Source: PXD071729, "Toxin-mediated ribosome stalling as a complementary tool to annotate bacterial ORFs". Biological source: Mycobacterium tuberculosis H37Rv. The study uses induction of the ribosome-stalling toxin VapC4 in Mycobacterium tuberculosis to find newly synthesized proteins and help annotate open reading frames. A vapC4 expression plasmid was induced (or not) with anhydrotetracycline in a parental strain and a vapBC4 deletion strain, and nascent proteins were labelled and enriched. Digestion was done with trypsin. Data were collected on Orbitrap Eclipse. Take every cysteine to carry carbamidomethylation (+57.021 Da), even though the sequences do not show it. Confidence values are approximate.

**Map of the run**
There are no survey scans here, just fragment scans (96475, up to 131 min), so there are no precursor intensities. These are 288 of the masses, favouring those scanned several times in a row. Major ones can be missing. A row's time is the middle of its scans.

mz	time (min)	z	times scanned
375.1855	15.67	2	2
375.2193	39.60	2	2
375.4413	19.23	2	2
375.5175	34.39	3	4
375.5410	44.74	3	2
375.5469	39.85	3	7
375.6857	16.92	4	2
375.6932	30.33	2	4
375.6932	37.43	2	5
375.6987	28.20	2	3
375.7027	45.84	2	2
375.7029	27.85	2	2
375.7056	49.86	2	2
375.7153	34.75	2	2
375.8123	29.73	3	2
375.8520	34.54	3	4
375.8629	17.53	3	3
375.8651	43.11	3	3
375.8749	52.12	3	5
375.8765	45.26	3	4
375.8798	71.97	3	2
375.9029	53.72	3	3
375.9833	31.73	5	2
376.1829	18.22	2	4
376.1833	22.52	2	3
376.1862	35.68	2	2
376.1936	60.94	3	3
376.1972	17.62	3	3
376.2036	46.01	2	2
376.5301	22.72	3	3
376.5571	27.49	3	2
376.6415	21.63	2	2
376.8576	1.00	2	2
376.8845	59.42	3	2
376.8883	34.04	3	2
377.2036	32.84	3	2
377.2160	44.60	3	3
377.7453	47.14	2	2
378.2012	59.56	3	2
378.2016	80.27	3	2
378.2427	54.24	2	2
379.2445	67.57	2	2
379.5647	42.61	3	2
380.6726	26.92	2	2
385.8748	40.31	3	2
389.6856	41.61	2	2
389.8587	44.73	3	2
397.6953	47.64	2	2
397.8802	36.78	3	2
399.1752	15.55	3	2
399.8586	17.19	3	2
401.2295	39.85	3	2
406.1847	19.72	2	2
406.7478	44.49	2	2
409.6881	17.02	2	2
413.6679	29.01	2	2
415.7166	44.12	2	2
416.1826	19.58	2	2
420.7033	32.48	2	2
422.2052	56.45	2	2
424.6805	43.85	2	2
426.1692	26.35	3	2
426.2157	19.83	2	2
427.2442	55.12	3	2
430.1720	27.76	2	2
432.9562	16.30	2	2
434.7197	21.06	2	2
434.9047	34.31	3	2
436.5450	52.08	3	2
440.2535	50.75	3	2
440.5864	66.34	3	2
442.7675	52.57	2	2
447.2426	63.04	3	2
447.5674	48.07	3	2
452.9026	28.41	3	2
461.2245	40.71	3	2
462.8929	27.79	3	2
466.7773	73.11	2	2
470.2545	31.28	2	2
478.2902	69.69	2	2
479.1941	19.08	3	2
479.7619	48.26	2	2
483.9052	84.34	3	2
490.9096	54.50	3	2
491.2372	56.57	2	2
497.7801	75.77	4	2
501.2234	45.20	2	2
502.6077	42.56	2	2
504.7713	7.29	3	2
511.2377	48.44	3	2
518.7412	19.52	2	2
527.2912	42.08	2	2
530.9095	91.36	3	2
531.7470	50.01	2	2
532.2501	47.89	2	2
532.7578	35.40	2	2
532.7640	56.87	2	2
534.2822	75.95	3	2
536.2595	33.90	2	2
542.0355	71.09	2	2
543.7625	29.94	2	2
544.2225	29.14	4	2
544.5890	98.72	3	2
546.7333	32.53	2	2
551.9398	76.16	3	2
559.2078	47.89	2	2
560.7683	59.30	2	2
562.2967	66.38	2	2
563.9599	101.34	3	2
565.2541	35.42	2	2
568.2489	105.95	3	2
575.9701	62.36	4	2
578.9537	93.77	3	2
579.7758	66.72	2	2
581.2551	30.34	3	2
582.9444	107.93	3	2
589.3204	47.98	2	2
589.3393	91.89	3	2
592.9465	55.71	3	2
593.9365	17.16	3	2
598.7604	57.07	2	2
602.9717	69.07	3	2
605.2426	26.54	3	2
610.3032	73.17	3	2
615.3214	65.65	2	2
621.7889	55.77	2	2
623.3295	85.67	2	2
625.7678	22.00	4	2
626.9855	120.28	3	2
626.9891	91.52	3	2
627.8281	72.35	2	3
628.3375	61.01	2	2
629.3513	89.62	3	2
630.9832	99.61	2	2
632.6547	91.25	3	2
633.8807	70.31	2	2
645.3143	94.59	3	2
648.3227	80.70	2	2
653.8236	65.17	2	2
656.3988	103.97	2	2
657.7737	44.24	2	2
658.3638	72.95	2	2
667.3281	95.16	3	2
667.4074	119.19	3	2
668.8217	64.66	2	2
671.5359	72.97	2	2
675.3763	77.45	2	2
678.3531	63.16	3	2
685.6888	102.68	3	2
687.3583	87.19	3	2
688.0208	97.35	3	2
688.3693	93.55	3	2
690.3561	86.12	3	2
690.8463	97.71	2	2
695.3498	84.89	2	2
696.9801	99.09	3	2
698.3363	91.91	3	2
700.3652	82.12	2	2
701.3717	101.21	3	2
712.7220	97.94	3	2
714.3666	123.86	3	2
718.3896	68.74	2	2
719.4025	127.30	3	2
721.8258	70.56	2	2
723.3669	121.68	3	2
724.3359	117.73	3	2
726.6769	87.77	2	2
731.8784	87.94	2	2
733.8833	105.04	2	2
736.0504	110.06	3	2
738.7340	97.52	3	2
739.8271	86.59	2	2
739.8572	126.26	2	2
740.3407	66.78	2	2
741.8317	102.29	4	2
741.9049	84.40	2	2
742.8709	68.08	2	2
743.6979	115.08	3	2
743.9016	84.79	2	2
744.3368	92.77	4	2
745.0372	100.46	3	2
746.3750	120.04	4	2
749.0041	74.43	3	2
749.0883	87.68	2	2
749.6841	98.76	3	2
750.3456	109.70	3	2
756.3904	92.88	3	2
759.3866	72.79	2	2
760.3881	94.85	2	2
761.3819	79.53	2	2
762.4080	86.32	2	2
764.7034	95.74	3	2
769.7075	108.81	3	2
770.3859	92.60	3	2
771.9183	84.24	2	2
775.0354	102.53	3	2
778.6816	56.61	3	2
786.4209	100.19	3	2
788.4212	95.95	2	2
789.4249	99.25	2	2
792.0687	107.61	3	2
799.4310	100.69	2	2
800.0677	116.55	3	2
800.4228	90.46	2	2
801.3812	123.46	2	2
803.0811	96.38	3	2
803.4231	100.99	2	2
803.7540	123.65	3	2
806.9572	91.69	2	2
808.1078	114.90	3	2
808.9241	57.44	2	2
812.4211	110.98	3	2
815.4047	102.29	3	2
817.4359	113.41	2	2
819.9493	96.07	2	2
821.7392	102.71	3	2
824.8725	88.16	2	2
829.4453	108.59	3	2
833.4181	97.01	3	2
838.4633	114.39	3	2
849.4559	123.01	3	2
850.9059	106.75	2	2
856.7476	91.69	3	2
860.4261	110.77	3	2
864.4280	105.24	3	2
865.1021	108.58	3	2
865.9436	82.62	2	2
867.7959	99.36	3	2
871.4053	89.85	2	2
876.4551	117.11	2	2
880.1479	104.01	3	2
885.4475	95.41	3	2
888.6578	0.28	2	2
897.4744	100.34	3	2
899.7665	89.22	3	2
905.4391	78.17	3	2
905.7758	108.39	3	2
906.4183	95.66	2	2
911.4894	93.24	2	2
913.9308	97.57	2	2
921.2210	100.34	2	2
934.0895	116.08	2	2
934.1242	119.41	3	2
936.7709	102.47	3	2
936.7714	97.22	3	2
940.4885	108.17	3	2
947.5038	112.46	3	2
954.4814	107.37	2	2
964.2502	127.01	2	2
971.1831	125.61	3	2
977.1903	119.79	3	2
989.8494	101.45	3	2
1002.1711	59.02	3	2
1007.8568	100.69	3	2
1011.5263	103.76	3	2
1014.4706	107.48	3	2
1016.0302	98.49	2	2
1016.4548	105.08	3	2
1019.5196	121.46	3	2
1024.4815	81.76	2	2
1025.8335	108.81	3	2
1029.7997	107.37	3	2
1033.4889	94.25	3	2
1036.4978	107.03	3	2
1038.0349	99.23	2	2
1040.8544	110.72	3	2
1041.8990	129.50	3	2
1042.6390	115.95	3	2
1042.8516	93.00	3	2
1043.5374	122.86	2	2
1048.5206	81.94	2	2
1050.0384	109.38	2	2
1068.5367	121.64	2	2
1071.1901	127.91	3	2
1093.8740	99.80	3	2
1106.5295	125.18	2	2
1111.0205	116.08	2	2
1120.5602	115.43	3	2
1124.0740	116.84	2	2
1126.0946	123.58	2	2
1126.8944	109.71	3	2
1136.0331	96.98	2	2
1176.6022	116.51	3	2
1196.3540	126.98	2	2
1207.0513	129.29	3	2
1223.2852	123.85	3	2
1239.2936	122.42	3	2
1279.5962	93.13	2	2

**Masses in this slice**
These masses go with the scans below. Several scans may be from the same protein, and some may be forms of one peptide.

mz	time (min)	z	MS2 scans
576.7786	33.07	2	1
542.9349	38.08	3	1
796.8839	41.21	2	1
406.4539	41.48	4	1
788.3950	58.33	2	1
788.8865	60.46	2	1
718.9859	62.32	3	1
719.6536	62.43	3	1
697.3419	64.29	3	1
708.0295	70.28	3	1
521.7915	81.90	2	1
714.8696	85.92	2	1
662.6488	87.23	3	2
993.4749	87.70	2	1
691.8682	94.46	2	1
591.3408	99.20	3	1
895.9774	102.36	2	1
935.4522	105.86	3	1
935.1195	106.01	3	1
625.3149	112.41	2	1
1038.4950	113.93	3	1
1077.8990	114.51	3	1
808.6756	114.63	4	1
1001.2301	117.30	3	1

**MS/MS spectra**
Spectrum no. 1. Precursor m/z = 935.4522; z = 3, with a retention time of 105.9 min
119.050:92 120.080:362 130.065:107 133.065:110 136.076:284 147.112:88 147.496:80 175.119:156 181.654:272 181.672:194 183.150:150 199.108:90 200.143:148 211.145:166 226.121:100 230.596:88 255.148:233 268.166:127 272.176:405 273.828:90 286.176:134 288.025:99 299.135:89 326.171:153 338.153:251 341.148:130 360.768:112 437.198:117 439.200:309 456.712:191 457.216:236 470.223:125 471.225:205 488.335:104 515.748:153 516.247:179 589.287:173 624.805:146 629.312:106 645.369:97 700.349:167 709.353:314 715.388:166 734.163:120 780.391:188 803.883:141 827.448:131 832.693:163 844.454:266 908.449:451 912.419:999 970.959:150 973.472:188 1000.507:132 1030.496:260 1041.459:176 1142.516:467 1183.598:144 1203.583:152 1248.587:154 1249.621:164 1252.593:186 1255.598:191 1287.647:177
Fragment ions:
  912.42 y9
  1142.52 y11
  272.18 a2
  120.08 immonium F
  457.22 y9++ 13C
  1255.60 y12
  456.71 y9++
  1041.46 y10
  700.35 y7
  1203.58 y24++
  286.18 internal AIT
  341.15 internal PDAG
  268.17 internal LPG
  629.31 y6
  147.11 y1
Suggested sequence: WLPGIADGSLTM[+15.9949]AFAITEPDAGSNSHK at M+2, more likely than not or W[+15.9949]LPGIADGSLTMAFAITEPDAGSNSHK at M+2, less likely
Source protein: Acyl-CoA dehydrogenase FadE12 (fadE12, P9WQG3)

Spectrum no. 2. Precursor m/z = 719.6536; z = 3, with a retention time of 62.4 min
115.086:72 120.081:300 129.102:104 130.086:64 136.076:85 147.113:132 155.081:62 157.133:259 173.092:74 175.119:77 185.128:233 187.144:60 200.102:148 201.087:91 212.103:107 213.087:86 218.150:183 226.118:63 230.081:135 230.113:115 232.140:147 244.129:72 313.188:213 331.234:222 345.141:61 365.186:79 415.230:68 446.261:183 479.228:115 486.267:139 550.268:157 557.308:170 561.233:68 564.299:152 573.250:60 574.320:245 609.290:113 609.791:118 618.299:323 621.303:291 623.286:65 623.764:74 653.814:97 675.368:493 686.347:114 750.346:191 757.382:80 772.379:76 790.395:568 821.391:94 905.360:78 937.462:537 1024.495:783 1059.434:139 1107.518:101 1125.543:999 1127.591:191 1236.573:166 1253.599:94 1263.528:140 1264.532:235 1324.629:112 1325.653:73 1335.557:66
Fragment ions:
  120.08 immonium F
  621.30 y6
  1264.53 b12 13C
  750.35 y7
  218.15 y2
  557.31 y6-CH4SO
  550.27 y5
  1263.53 b12
  1059.43 b10
  486.27 y5-CH4SO
  147.11 y1
  479.23 y4
  686.35 y7-CH4SO
  129.10 y1-H2O
  821.39 y8
  136.08 immonium Y
  757.38 y8-CH4SO
  365.19 y3
  244.13 b3
  115.09 a2
  415.23 y4-CH4SO
  130.09 y1-NH3
  226.12 b3-H2O
Suggested sequence: AATLYDHGDDFGAAEAANM[+15.9949]AK at M+2, almost certain
Source protein: Acyl-CoA dehydrogenase FadE12 (fadE12, P9WQG3)

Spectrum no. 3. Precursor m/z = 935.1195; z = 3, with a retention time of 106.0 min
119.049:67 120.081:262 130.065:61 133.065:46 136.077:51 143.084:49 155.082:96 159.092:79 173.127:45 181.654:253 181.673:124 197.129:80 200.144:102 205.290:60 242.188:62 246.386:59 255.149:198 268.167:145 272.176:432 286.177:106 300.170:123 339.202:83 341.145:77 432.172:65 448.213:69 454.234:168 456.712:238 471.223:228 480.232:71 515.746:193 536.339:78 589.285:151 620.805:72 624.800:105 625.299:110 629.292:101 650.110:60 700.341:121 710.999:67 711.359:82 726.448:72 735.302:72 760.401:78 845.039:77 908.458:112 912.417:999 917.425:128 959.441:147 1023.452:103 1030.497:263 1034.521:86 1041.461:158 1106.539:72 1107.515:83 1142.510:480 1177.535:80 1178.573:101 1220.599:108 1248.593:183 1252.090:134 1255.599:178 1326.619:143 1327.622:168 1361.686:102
Fragment ions:
  912.42 y9
  1142.51 y11
  272.18 a2
  120.08 immonium F
  456.71 y9++
  1255.60 y12
  1327.62 y13 13C
  1041.46 y10
  268.17 internal LPG
  1326.62 y13
  1252.09 y25++
  300.17 b2
  700.34 y7
  286.18 internal AIT
  1023.45 y10-H2O
  629.29 y6
  155.08 internal PG
  339.20 internal PGIA
  159.09 immonium W
  341.15 internal PDAG
Suggested sequence: WLPGIADGSLTM[+15.9949]AFAITEPDAGSNSHK at M+1, highly likely
Source protein: Acyl-CoA dehydrogenase FadE12 (fadE12, P9WQG3)

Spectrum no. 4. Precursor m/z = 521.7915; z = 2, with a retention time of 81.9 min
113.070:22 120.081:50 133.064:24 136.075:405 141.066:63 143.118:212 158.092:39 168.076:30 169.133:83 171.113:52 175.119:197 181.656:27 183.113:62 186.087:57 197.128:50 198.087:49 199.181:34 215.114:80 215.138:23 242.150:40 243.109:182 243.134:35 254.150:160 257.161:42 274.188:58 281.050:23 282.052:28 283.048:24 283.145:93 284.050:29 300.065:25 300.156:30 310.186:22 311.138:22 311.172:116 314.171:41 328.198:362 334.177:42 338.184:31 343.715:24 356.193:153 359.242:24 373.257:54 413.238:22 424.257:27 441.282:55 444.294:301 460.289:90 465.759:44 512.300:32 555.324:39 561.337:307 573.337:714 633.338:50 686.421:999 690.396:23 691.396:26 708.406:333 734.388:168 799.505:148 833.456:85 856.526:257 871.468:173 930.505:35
Fragment ions:
  136.08 immonium Y
  708.41 y6
  561.34 y5
  143.12 a2
  175.12 y1
  871.47 y7
  460.29 y4
  171.11 b2
  120.08 immonium F
  334.18 b3
  158.09 y1-NH3
  691.40 y6-H2O 13C
  359.24 y3
  690.40 y6-H2O
Suggested sequence: GLYFTTIAR at M+1, highly likely
Source protein: ESX-3 secretion system protein EccE3 (eccE3, P9WJE5)
Likely co-fragmented peptide: GGAGLIEAVVR [z=2] - b3 186.09, b4 243.11, y2 274.19, b5 356.19, y3 373.26, y4 444.29, y5 573.34, y6 686.42, y7 799.51, y8 856.53

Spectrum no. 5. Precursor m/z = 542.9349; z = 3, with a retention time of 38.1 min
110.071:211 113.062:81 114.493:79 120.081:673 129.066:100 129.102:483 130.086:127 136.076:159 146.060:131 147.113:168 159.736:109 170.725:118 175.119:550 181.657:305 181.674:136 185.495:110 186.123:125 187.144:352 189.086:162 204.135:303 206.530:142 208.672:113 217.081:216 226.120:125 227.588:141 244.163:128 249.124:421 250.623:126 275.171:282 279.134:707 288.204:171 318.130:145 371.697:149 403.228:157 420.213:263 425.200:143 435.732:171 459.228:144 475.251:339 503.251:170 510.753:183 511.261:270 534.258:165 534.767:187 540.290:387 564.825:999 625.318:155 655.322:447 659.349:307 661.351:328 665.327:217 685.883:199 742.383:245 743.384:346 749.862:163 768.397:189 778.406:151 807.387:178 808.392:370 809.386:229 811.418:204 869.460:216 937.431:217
Fragment ions:
  129.10 y1-H2O
  475.25 y5
  204.14 y2
  275.17 y3
  665.33 y6
  110.07 immonium H
  147.11 y1
  778.41 y7
  425.20 b7++
  130.09 y1-NH3
  186.12 y2-H2O
Suggested sequence: KHEHTSELW[+3.9949]AEAGK, about even
Source protein: Acyl-CoA dehydrogenase FadE12 (fadE12, P9WQG3), if the peptide is right

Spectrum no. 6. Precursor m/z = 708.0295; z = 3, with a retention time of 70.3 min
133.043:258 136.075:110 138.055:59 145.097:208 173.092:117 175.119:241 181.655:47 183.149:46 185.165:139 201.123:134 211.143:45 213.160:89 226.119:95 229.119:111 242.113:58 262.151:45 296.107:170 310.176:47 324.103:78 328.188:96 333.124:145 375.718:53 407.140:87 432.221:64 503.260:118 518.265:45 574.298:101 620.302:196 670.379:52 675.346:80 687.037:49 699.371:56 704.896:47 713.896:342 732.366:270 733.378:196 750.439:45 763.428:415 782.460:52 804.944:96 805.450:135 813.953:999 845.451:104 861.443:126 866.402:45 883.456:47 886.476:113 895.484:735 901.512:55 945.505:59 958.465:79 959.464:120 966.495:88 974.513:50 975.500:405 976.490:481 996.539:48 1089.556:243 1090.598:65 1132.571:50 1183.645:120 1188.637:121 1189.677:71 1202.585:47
Fragment ions:
  813.95 y16++
  895.48 y17++
  763.43 y15++
  975.50 y18++
  713.90 y14++
  732.37 y8
  133.04 immonium C(cam)
  175.12 y1
  145.10 a2
  296.11 internal CY-CO
  333.12 b3
  805.45 y16-H2O++ 13C
  201.12 internal TV
  1183.65 y12
  503.26 y5
  173.09 b2
  886.48 y17-H2O++
  136.08 immonium Y
  845.45 y9
  574.30 y6
  804.94 y16-H2O++
  966.50 y18-H2O++
  675.35 y7
  324.10 internal CY
  432.22 y4
  670.38 y13++
  704.90 y14-H2O++
  183.15 internal PL-CO
  211.14 internal PL
Suggested sequence: TACYTVSRPLQLGTAAAADR, almost certain
Source protein: (2E,6E)-farnesyl diphosphate synthase (idsA2, O53507)

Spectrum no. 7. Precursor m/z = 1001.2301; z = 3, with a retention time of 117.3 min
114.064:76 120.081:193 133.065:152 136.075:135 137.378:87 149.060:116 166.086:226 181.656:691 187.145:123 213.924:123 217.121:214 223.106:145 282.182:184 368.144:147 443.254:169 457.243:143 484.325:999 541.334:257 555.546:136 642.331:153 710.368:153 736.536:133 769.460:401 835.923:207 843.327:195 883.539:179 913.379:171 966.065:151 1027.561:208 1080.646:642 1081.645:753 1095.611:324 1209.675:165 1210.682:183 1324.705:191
Fragment ions:
  484.33 y4
  1081.65 y10 13C
  1080.65 y10
  769.46 y7
  1027.56 b10
  1324.71 y12
  282.18 b3-H2O
  1210.68 y11 13C
  1209.68 y11
Suggested sequence: VSLACALVGRPDLLVLDEPTIGLDPVLR, about even
Source protein: Probable conserved ATP-binding protein ABC transporter (Rv1687c, O33189), if the peptide is right

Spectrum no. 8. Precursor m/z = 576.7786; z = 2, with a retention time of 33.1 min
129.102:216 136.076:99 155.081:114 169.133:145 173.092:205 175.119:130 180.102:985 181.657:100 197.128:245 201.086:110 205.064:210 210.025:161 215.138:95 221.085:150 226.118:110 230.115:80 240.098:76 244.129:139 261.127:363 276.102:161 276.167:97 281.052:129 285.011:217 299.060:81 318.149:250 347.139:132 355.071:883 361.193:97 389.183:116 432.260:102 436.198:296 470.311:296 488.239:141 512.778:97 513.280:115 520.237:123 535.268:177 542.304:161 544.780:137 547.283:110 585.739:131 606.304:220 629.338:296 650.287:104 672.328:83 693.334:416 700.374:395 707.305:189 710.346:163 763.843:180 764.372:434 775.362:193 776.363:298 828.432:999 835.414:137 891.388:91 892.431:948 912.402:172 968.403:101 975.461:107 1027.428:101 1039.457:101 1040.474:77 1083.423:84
Fragment ions:
  828.43 y10-CH4SO
  892.43 y10
  764.37 y8
  693.33 y7
  700.37 y8-CH4SO
  261.13 b2
  436.20 y4
  629.34 y7-CH4SO
  318.15 b3
  197.13 b2-CH4SO
  606.30 y6
  535.27 y5
  276.10 internal M[+15.9949]GA
  542.30 y6-CH4SO
  488.24 y11-CH4SO++
  544.78 parent-CH4SO++
  835.41 y9
  347.14 internal M[+15.9949]GAA
  175.12 y1
  520.24 y11++
  389.18 b4
  1039.46 y11
  361.19 a4
  230.12 internal AAS
Suggested sequence: IM[+15.9949]GAASAVGM[+15.9949]GR, almost certain
Source protein: Acyl-CoA dehydrogenase FadE12 (fadE12, P9WQG3)
Likely co-fragmented peptide: QEIENSDSDYDREK [z=3] - y3 432.26, y4 547.28, y5 710.35, y7 912.40, y8 1027.43

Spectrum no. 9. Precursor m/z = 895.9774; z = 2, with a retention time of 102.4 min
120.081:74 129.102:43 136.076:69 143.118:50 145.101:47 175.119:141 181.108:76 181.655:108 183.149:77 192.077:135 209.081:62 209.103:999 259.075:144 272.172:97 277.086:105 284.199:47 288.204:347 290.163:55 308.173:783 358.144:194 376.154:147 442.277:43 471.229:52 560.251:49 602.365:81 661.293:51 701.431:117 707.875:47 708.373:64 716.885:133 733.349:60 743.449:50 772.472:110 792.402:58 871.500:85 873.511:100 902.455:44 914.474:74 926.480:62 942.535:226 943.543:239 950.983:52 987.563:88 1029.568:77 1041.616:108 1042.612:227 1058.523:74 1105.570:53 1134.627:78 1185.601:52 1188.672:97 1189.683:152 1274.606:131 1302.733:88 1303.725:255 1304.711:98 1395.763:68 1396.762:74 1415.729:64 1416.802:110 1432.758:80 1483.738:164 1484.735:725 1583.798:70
Fragment ions:
  943.54 y9 13C
  942.54 y9
  358.14 b3-H2O
  376.15 b3
  259.08 b2-H2O
  175.12 y1
  1041.62 y10
  277.09 b2
  1188.67 y11
  272.17 y2
  1302.73 y12
  871.50 y8
  120.08 immonium F
  471.23 b4-H2O
  743.45 y7
  902.46 b8-H2O
  442.28 y4
Suggested sequence: EM[+15.9949]VLNFVAQTSLGLPR, almost certain
Source protein: Acyl-CoA dehydrogenase FadE12 (fadE12, P9WQG3)

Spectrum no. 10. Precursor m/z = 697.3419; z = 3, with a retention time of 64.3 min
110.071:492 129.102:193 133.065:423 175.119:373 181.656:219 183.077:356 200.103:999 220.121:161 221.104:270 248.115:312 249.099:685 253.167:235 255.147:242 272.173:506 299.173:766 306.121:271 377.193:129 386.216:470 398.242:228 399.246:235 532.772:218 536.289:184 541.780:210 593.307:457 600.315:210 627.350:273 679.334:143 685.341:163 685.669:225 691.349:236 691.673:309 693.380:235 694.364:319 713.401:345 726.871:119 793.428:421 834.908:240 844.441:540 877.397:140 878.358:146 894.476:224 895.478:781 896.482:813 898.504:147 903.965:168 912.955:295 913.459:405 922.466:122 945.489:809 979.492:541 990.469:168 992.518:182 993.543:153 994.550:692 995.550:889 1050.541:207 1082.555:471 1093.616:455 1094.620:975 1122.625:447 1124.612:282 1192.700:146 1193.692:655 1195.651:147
Fragment ions:
  945.49 y8
  249.10 b2-NH3
  844.44 y7
  272.17 y2
  110.07 immonium H
  1082.56 y9
  386.22 y3
  913.46 y16++ 13C
  175.12 y1
  713.40 y6
  248.12 b2-H2O
  691.67 parent-NH3+++
  912.96 y16++
  306.12 b3-NH3
  255.15 y2-NH3
  834.91 y14++
  691.35 parent-H2O+++
  532.77 y9-H2O++
  541.78 y9++
  600.32 y5
  990.47 b9-H2O
  878.36 b8-NH3
  877.40 b8-H2O
  726.87 y12++
Suggested sequence: QHGVTDEQLHTMLVDNPR, almost certain
Source protein: Phosphotriesterase homology protein (php, P9WHN9)
Likely co-fragmented peptide: AQVVVTTVGPYTR [z=2] - b2 200.10, b3 299.17, b4 398.24, y4 536.29, y5 593.31, y7 793.43, y8 894.48, y9 993.54

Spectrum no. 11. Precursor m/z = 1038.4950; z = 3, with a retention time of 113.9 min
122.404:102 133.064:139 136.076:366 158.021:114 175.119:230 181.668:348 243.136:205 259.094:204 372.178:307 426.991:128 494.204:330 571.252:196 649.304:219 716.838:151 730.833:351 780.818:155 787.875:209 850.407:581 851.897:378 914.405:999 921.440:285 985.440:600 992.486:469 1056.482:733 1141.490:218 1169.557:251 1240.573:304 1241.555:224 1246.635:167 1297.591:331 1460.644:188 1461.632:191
Fragment ions:
  914.41 y8
  1056.48 y10
  985.44 y9
  850.41 y8-CH4SO
  992.49 y10-CH4SO
  851.90 b16++
  136.08 immonium Y
  730.83 b14++
  1297.59 b13
  494.20 y4
  372.18 internal LEE
  1240.57 b12
  921.44 y9-CH4SO
  1169.56 y11
  175.12 y1
  649.30 b13++
  1141.49 b11
  243.14 internal LE
  259.09 internal EE
  571.25 b11++
  1460.64 b14
Suggested sequence: VVIGHCGDSTDVGYLEELIAAGSYLGM[+15.9949]DR, highly likely
Source protein: Phosphotriesterase homology protein (php, P9WHN9)

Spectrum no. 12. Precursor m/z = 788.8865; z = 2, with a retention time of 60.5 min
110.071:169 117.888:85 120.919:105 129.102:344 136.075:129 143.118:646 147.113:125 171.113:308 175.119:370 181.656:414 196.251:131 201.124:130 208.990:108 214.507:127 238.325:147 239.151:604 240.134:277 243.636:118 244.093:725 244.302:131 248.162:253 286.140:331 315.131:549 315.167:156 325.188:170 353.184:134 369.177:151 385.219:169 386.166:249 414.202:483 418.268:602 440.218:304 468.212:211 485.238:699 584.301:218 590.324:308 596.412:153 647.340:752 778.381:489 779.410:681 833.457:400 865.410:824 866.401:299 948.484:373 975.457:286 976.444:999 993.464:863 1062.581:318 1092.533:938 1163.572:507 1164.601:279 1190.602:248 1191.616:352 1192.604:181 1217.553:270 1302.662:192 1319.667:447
Fragment ions:
  976.44 y10-NH3
  1092.53 y11
  993.46 y10
  865.41 y9
  647.34 y7
  244.09 internal DQ
  485.24 b5
  143.12 a2
  418.27 y4
  315.13 internal DQA
  1163.57 y12
  778.38 y8
  414.20 b4
  129.10 y1-H2O
  286.14 b3
  590.32 y6
  171.11 b2
  975.46 y10-H2O
  248.16 y2
  584.30 b6
  468.21 b5-NH3
  315.17 internal VQS
  147.11 y1
Suggested sequence: AVDQAVQSMGGN[+0.9840]GLTK, almost certain
Source protein: Acyl-CoA dehydrogenase FadE12 (fadE12, P9WQG3)

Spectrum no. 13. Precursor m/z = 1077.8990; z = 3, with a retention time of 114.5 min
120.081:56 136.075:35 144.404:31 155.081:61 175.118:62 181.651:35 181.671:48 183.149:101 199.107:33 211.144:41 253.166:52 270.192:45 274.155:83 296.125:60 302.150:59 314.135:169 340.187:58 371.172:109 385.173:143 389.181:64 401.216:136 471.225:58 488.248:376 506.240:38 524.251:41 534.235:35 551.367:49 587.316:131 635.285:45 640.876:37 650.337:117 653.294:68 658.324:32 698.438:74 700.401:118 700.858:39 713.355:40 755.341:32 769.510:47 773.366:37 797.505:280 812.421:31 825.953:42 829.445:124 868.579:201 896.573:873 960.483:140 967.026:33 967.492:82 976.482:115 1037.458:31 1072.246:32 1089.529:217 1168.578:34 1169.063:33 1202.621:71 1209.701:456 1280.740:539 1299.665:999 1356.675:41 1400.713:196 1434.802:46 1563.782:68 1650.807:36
Fragment ions:
  1299.67 y11
  896.57 b8
  1280.74 b12
  1209.70 b11
  488.25 y4
  797.51 b7
  1089.53 y9
  868.58 a8
  1400.71 y12
  314.14 internal PTD
  385.17 internal PTDA
  960.48 y8
  401.22 y3
  587.32 y5
  829.45 y7
  700.40 y6
  650.34 y11++
  976.48 y17++
  183.15 internal PI-CO
  698.44 b6
  1202.62 y10
  653.29 internal PGFSYT
  1563.78 y13
  389.18 internal PGFS
  175.12 y1
  155.08 internal PG
  296.13 internal PTD-H2O
  302.15 internal PGF
  340.19 internal PIE
  471.23 y4-NH3
  120.08 immonium F
  253.17 b2-NH3
  551.37 b5
  769.51 a7
  1434.80 b14
  270.19 b2
  825.95 b16-H2O++
  211.14 internal PI
  713.36 internal PIEMEL
  700.86 y12++
  640.88 b12++
  1650.81 y14
  136.08 immonium Y
  199.11 internal PT
  967.03 b18++
  812.42 y7-NH3
Suggested sequence: LRPALFVVPTDAPGFSYTPIEMELVSPER, almost certain
Source protein: Acyl-CoA dehydrogenase FadE12 (fadE12, P9WQG3)

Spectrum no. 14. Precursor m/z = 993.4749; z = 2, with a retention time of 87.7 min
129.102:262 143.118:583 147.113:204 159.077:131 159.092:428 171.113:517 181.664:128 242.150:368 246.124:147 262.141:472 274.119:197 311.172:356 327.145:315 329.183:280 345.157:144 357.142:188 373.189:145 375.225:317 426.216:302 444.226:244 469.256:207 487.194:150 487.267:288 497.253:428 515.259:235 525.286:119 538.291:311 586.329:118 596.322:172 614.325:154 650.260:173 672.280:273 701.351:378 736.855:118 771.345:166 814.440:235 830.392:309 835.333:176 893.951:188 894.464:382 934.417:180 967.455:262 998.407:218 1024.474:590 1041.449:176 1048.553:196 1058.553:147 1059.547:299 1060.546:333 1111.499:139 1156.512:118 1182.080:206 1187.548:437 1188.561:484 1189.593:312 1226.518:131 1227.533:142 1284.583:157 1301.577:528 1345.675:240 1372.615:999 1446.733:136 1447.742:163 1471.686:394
Fragment ions:
  1372.62 y11
  1024.47 y8
  143.12 a2
  1301.58 y10
  171.11 b2
  1188.56 y9 13C
  262.14 y2
  1187.55 y9
  159.09 immonium W
  497.25 b5-H2O
  1471.69 y12
  701.35 y5
  242.15 b3
  311.17 b4-H2O
  375.23 y3
  327.15 internal ASW-H2O
  538.29 y4
  830.39 y6
  487.27 a5
  329.18 b4
  129.10 y1-H2O
  967.46 y7
  444.23 internal VASW
  515.26 b5
  147.11 y1
  274.12 internal SW
  596.32 b6-H2O
  614.33 b6
  487.19 internal YGHE
  246.12 internal SW-CO
  373.19 internal SWV
  345.16 internal ASW
  159.08 internal AS
Suggested sequence: AVASWVANYGHEYYLDK, almost certain
Source protein: Acyl-CoA dehydrogenase FadE12 (fadE12, P9WQG3)

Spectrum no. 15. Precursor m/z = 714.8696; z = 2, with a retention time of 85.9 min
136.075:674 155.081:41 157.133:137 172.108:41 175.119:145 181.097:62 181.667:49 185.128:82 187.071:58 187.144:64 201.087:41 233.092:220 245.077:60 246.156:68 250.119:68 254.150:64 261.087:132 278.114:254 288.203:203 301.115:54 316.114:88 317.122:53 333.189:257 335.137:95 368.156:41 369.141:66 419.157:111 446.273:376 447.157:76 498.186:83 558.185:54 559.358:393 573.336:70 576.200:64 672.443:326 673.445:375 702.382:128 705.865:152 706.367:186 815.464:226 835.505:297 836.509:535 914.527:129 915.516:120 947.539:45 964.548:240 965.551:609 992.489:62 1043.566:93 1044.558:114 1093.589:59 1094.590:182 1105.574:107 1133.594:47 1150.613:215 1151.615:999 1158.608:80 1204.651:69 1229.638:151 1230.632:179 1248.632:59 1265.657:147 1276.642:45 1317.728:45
Fragment ions:
  815.46 y7
  288.20 y2
  706.37 parent-NH3++
  1230.63 y11 13C
  705.87 parent-H2O++
  1229.64 y11
  175.12 y1
  914.53 y8
  702.38 y6
  1043.57 y9
  498.19 b5-NH3
  1158.61 y10
  573.34 y5
  369.14 b4-NH3
  172.11 a2
  368.16 b4-H2O
Suggested sequence: QAADEVIEAVDLR, almost certain
Source protein: Probable conserved ATP-binding protein ABC transporter (Rv1687c, O33189)
Likely co-fragmented peptide: YNGEEYLILSAR [z=2] - y2 246.16, b2 278.11, y3 333.19, b3 335.14, y4 446.27, y5 559.36, y6 672.44, y7 835.51, y8 964.55, y9 1093.59, y10 1150.61

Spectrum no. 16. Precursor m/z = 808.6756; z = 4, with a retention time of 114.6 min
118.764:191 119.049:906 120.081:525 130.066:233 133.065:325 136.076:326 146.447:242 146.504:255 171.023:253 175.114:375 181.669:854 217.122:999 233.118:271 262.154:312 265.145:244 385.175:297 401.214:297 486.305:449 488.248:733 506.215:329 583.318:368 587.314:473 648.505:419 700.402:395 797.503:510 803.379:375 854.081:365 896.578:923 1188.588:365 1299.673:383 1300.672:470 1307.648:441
Same neutral mass as scan 13, at another charge and at about the same time. The peaks in common include scan 13's b7, b8, y3, y4, y5, y6 and y11.
Fragment ions:
  896.58 b8
  488.25 y4
  120.08 immonium F
  797.50 b7
  587.31 y5
  1300.67 y11 13C
  700.40 y6
  1299.67 y11
  136.08 immonium Y
  401.21 y3
  385.18 internal PTDA
Suggested sequence: LRPALFVVPTDAPGFSYTPIEMELVSPER, highly likely
Source protein: Acyl-CoA dehydrogenase FadE12 (fadE12, P9WQG3)

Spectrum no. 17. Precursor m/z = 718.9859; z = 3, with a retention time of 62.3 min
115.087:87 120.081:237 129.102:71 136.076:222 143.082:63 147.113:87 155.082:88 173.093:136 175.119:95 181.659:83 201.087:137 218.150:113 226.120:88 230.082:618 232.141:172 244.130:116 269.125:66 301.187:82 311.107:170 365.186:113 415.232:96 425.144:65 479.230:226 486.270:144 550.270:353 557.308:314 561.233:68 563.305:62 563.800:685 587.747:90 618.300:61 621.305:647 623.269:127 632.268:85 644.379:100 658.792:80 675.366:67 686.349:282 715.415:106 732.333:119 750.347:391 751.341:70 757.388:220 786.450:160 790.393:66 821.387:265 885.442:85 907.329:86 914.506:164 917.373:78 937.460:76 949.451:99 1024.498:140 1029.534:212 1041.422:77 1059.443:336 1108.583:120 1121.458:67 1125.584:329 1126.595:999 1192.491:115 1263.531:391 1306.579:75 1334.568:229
Fragment ions:
  621.31 y6
  750.35 y7
  1263.53 b12
  550.27 y5
  1059.44 b10
  557.31 y6-CH4SO
  686.35 y7-CH4SO
  821.39 y8
  120.08 immonium F
  1334.57 b13
  479.23 y4
  136.08 immonium Y
  757.39 y8-CH4SO
  486.27 y5-CH4SO
  623.27 b12-H2O++
  732.33 y7-H2O
  244.13 b3
  365.19 y3
  218.15 y2
  949.45 y10
  415.23 y4-CH4SO
  226.12 b3-H2O
  147.11 y1
  115.09 a2
  632.27 b12++
  885.44 y10-CH4SO
  301.19 y3-CH4SO
  1041.42 b10-H2O
  1306.58 a13
  129.10 y1-H2O
  425.14 internal DHGD
  143.08 b2
Suggested sequence: AATLYDHGDDFGAAEAANM[+15.9949]AK, almost certain
Source protein: Acyl-CoA dehydrogenase FadE12 (fadE12, P9WQG3)
Likely co-fragmented peptide: YM[+15.9949]PNGAAAAVGLER [z=2] - y1 175.12, b2 311.11, y6 644.38, y7 715.42, y8 786.45, y10 914.51

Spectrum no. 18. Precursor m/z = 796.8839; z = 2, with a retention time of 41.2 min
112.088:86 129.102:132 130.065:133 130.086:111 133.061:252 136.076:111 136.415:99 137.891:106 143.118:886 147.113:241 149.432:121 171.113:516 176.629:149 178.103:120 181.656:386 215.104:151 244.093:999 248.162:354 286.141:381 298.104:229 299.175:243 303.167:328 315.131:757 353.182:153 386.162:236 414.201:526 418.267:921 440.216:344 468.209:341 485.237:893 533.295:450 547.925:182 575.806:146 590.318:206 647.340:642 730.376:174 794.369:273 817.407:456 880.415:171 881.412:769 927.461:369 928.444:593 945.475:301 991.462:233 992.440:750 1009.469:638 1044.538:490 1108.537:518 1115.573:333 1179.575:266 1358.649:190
Relative to scan 12, the neutral mass is about 15.99 Da heavier. Shared peaks include scan 12's b3, b4, b5, y1, y2, y4, y6 and y7. Shifted by that mass: that scan's y8 to 794.37, y9 to 881.41, y10 to 1009.47, y11 to 1108.54, y12 to 1179.58.
Fragment ions:
  244.09 internal DQ
  418.27 y4
  485.24 b5
  143.12 a2
  881.41 y9
  315.13 internal DQA
  992.44 y10-NH3
  647.34 y7
  1009.47 y10
  414.20 b4
  1108.54 y11
  171.11 b2
  1044.54 y11-CH4SO
  817.41 y9-CH4SO
  533.30 y5
  286.14 b3
  248.16 y2
  468.21 b5-NH3
  1115.57 y12-CH4SO
  945.48 y10-CH4SO
  794.37 y8
  1179.58 y12
  299.18 internal QAV
  147.11 y1
  991.46 y10-H2O
  590.32 y6
  730.38 y8-CH4SO
  215.10 internal VD
  129.10 y1-H2O
  130.09 y1-NH3
Suggested sequence: AVDQAVQSM[+15.9949]GGN[+0.9840]GLTK, almost certain
Source protein: Acyl-CoA dehydrogenase FadE12 (fadE12, P9WQG3)

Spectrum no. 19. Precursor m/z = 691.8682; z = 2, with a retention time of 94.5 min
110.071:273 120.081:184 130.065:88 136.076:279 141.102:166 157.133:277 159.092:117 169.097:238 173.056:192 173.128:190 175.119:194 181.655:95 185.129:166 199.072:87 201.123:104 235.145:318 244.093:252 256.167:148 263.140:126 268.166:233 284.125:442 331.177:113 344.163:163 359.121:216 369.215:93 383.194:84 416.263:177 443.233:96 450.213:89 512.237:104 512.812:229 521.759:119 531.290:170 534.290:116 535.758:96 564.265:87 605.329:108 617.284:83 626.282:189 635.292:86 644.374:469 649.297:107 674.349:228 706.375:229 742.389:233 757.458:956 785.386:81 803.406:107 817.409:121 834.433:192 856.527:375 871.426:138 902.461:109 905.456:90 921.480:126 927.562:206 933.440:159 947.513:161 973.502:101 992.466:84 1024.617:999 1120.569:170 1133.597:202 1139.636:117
Fragment ions:
  1024.62 y9
  757.46 y6
  644.37 y5
  284.13 internal ADP
  856.53 y7
  244.09 b3
  268.17 internal PAV
  512.81 y9++
  359.12 b4
  927.56 y8
  175.12 y1
  834.43 b9-H2O
  173.06 b2
  626.28 b7
  416.26 y3
  531.29 y4
  1139.64 y10
  383.19 internal DPAV
Suggested sequence: DGADPAVIIDQLR, almost certain
Source protein: Probable conserved ATP-binding protein ABC transporter (Rv1687c, O33189)
Likely co-fragmented peptide: ALAAATPM[+15.9949]VVWLQTASTQAK [z=3] - b2 185.13, b3 256.17, y5 534.29, y6 605.33, y7 706.38, y9 947.51, y10 1133.60

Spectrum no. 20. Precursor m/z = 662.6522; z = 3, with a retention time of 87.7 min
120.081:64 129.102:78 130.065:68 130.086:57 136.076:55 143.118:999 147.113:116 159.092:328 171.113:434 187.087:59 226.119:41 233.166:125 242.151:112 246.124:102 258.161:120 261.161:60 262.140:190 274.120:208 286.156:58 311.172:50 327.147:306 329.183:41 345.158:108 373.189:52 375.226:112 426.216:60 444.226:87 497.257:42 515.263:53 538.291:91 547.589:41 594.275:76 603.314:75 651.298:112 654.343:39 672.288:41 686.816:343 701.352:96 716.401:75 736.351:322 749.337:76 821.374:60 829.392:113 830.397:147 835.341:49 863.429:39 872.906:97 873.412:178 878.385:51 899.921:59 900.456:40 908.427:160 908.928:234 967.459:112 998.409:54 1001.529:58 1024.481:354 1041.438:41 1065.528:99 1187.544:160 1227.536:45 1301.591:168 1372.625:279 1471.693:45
Same neutral mass as scan 14, in a different charge state and at about the same time. Recurring here: that scan's y5, y6, y7, y8, y9, y10, y11 and y12.
Fragment ions:
  143.12 a2
  171.11 b2
  1024.48 y8
  686.82 y11++
  159.09 immonium W
  736.35 y12++
  327.15 internal ASW-H2O
  1372.63 y11
  908.93 y15++ 13C
  274.12 internal SW
  262.14 y2
  873.41 y14++ 13C
  1301.59 y10
  1187.54 y9
  908.43 y15++
  830.40 y6
  258.16 internal WV-CO
  147.11 y1
  829.39 y13++
  375.23 y3
  651.30 y10++
  967.46 y7
  242.15 b3
  345.16 internal ASW
  246.12 internal SW-CO
  872.91 y14++
  701.35 y5
  538.29 y4
  444.23 internal VASW
  129.10 y1-H2O
  594.28 y9++
  899.92 y15-NH3++
  286.16 internal WV
  130.09 y1-NH3
  136.08 immonium Y
  515.26 b5
  373.19 internal SWV
  311.17 b4-H2O
  1471.69 y12
  497.26 b5-H2O
  329.18 b4
Suggested sequence: AVASWVANYGHEYYLDK, almost certain
Source protein: Acyl-CoA dehydrogenase FadE12 (fadE12, P9WQG3)
Likely co-fragmented peptide: LFTTM[+15.9949]LGELER [z=2] - b2 261.16, y5 603.31, y6 716.40, y7 863.43, y9 1065.53

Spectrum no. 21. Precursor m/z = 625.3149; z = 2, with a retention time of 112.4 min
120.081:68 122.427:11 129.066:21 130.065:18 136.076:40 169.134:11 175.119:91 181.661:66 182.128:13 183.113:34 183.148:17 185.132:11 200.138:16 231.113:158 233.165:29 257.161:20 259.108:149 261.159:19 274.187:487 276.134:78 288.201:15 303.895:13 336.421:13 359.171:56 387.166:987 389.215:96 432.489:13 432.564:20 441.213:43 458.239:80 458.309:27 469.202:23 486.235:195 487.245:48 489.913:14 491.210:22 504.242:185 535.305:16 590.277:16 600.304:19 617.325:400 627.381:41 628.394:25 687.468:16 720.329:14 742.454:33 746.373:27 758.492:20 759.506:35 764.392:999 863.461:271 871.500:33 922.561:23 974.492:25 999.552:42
Fragment ions:
  764.39 y6
  387.17 b3
  274.19 y2
  617.33 y5
  863.46 y7
  486.24 b4
  504.24 y4
  231.11 a2
  259.11 b2
  389.22 y3
  175.12 y1
  458.24 a4
  276.13 internal FQ
  120.08 immonium F
  359.17 a3
  233.17 internal FL-CO
  974.49 y8-NH3
  491.21 internal FLDD
  257.16 y2-NH3
  600.30 y5-NH3
  261.16 internal FL
Suggested sequence: [-17.0265]-QFQVFLDDVR, almost certain
Source protein: Acyl-CoA dehydrogenase FadE12 (fadE12, P9WQG3)
Likely co-fragmented peptide: GM[+15.9949]AFLDLIQEGNLGLIR [z=3] - y2 288.20, y4 458.31, y7 742.45, y8 871.50, y9 999.55

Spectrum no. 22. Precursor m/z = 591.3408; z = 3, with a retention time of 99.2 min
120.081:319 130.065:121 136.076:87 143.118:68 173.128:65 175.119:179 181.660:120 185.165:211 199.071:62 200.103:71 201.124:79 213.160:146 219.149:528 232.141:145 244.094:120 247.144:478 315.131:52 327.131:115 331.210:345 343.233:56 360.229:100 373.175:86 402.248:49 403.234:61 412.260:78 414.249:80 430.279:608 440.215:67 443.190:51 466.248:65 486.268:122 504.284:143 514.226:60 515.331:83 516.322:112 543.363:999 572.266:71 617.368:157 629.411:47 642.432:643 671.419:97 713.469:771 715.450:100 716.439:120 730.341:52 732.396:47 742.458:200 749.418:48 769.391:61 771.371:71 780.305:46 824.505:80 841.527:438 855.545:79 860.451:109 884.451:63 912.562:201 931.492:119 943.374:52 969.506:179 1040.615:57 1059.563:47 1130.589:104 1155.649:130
Fragment ions:
  543.36 y5
  713.47 y7
  642.43 y6
  430.28 y4
  219.15 a2
  247.14 b2
  841.53 y8
  331.21 y3
  120.08 immonium F
  185.17 internal VL-CO
  912.56 y9
  175.12 y1
  617.37 b6
  213.16 internal VL
  232.14 y2
  504.28 b5
  1155.65 y11
  486.27 b5-H2O
  244.09 internal DQ
  931.49 b9
  860.45 b8
  1130.59 b11
  360.23 b3
  373.18 internal SGID
  824.51 y8-NH3
  201.12 internal IS
  200.10 internal QA
  173.13 internal IS-CO
  1040.62 y10
  315.13 internal DQA
  443.19 internal DQAQ
  732.40 b7
Suggested sequence: VFISGIDQAQAVLVVGR, almost certain
Source protein: Acyl-CoA dehydrogenase FadE12 (fadE12, P9WQG3)

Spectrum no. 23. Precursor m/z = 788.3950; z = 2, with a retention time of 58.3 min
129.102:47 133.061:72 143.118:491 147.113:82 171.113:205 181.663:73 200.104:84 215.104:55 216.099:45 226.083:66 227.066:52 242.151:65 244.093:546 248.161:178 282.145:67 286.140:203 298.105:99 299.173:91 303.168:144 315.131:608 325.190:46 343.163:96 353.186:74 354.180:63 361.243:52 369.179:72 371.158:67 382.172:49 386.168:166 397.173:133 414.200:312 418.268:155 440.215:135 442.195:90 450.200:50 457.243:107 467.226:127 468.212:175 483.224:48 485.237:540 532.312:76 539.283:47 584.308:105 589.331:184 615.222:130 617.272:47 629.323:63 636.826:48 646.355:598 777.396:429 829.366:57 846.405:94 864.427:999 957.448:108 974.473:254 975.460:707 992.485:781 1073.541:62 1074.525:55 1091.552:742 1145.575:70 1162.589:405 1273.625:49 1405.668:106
Relative to scan 12, the neutral mass is about 0.98 Da lighter. The peaks in common include scan 12's b2, b3, b4, b5, b6, y1, y2 and y4. Moved by the same mass: that scan's y6 to 589.33, y7 to 646.36, y8 to 777.40, y9 to 864.43, y10 to 992.49.
Fragment ions:
  864.43 y9
  992.49 y10
  1091.55 y11
  975.46 y10-NH3
  315.13 internal DQA
  646.36 y7
  244.09 internal DQ
  485.24 b5
  143.12 a2
  777.40 y8
  1162.59 y12
  414.20 b4
  974.47 y10-H2O
  171.11 b2
  286.14 b3
  589.33 y6
  248.16 y2
  468.21 b5-NH3
  418.27 y4
  397.17 b4-NH3
  467.23 b5-H2O
  457.24 a5
  1405.67 y14
  584.31 b6
  343.16 internal VDQ
  846.41 y9-H2O
  299.17 internal QAV
  200.10 internal QA
  147.11 y1
  532.31 y5
  1145.58 y12-NH3
  629.32 y7-NH3
  1073.54 y11-H2O
  1074.53 y11-NH3
  215.10 internal VD
  361.24 y3
  1273.63 y13-NH3
  636.83 y13-H2O++
  129.10 y1-H2O
  216.10 internal QS
Suggested sequence: AVDQAVQSMGGNGLTK, almost certain
Source protein: Acyl-CoA dehydrogenase FadE12 (fadE12, P9WQG3)

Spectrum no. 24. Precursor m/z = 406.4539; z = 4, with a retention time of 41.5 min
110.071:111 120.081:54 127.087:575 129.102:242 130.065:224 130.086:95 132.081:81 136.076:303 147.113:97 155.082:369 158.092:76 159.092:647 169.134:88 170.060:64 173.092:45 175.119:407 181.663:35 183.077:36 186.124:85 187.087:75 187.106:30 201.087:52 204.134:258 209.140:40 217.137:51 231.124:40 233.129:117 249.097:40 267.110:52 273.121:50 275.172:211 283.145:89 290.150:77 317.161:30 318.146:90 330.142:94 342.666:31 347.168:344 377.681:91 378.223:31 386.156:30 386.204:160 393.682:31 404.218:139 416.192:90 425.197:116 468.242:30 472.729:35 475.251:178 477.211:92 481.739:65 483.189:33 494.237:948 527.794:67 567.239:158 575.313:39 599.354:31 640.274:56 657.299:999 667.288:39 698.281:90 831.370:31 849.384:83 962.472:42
Fragment ions:
  159.09 immonium W
  204.13 y2
  129.10 y1-H2O
  275.17 y3
  475.25 y5
  386.20 y4-H2O
  404.22 y4
  425.20 b7++
  110.07 immonium H
  147.11 y1
  130.09 y1-NH3
  416.19 b7-H2O++
  186.12 y2-H2O
  849.38 b7
  481.74 b8++
  962.47 b8
  472.73 b8-H2O++
  831.37 b7-H2O
  317.16 b5++
  187.11 y2-NH3
Suggested sequence: KHEHTSELWAEAGK, almost certain
Source protein: Acyl-CoA dehydrogenase FadE12 (fadE12, P9WQG3)
Likely co-fragmented peptide: GPYFGDR [z=2] - b2 155.08, y1 175.12, b3 318.15, y3 347.17, y4 494.24, y5 657.30

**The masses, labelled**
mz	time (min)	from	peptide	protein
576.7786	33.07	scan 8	IM[+15.9949]GAASAVGM[+15.9949]GR	fadE12
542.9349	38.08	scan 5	KHEHTSELW[+3.9949]AEAGK (only a guess)	fadE12, if the peptide is right
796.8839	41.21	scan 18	AVDQAVQSM[+15.9949]GGN[+0.9840]GLTK	fadE12
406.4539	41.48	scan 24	KHEHTSELWAEAGK	fadE12
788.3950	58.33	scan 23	AVDQAVQSMGGNGLTK	fadE12
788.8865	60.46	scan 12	AVDQAVQSMGGN[+0.9840]GLTK	fadE12
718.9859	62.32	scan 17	AATLYDHGDDFGAAEAANM[+15.9949]AK	fadE12
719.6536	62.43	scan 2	AATLYDHGDDFGAAEAANM[+15.9949]AK at M+2	fadE12
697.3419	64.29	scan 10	QHGVTDEQLHTMLVDNPR	php
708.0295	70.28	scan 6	TACYTVSRPLQLGTAAAADR	idsA2
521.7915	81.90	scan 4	GLYFTTIAR at M+1	eccE3
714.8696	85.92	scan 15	QAADEVIEAVDLR	Probable conserved ATP-binding protein ABC transporter (O33189)
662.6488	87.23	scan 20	AVASWVANYGHEYYLDK	fadE12
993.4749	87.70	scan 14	AVASWVANYGHEYYLDK	fadE12
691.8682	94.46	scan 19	DGADPAVIIDQLR	Probable conserved ATP-binding protein ABC transporter (O33189)
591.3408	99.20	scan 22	VFISGIDQAQAVLVVGR	fadE12
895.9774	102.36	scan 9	EM[+15.9949]VLNFVAQTSLGLPR	fadE12
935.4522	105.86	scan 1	WLPGIADGSLTM[+15.9949]AFAITEPDAGSNSHK at M+2 (site uncertain)	fadE12
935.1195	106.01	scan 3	WLPGIADGSLTM[+15.9949]AFAITEPDAGSNSHK at M+1	fadE12
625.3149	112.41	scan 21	[-17.0265]-QFQVFLDDVR	fadE12
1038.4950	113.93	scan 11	VVIGHCGDSTDVGYLEELIAAGSYLGM[+15.9949]DR	php
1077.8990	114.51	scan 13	LRPALFVVPTDAPGFSYTPIEMELVSPER	fadE12
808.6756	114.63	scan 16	LRPALFVVPTDAPGFSYTPIEMELVSPER	fadE12
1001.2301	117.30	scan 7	VSLACALVGRPDLLVLDEPTIGLDPVLR (uncertain)	Probable conserved ATP-binding protein ABC transporter (O33189), if the peptide is right

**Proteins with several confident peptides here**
- Scans 1, 2, 3, 8, 9, 12, 13, 14, 16, 17, 18, 20, 21, 22, 23 and 24: 10 peptides of Acyl-CoA dehydrogenase FadE12 (fadE12, P9WQG3). These scans cover residues 18-34, 37-50, 112-138, 157-173, 182-220, 246-257, 304-324, 334-349 and 371-386 of its 388 residues. Scan 5 may belong here too.
- Scans 10 and 11: 2 peptides of Phosphotriesterase homology protein (php, P9WHN9). These scans cover residues 203-231 and 299-316 of its 326 residues.
- Scans 15 and 19: 2 peptides of Probable conserved ATP-binding protein ABC transporter (Rv1687c, O33189). These scans cover residues 12-24 and 121-133 of its 255 residues. Scan 7 may belong here too.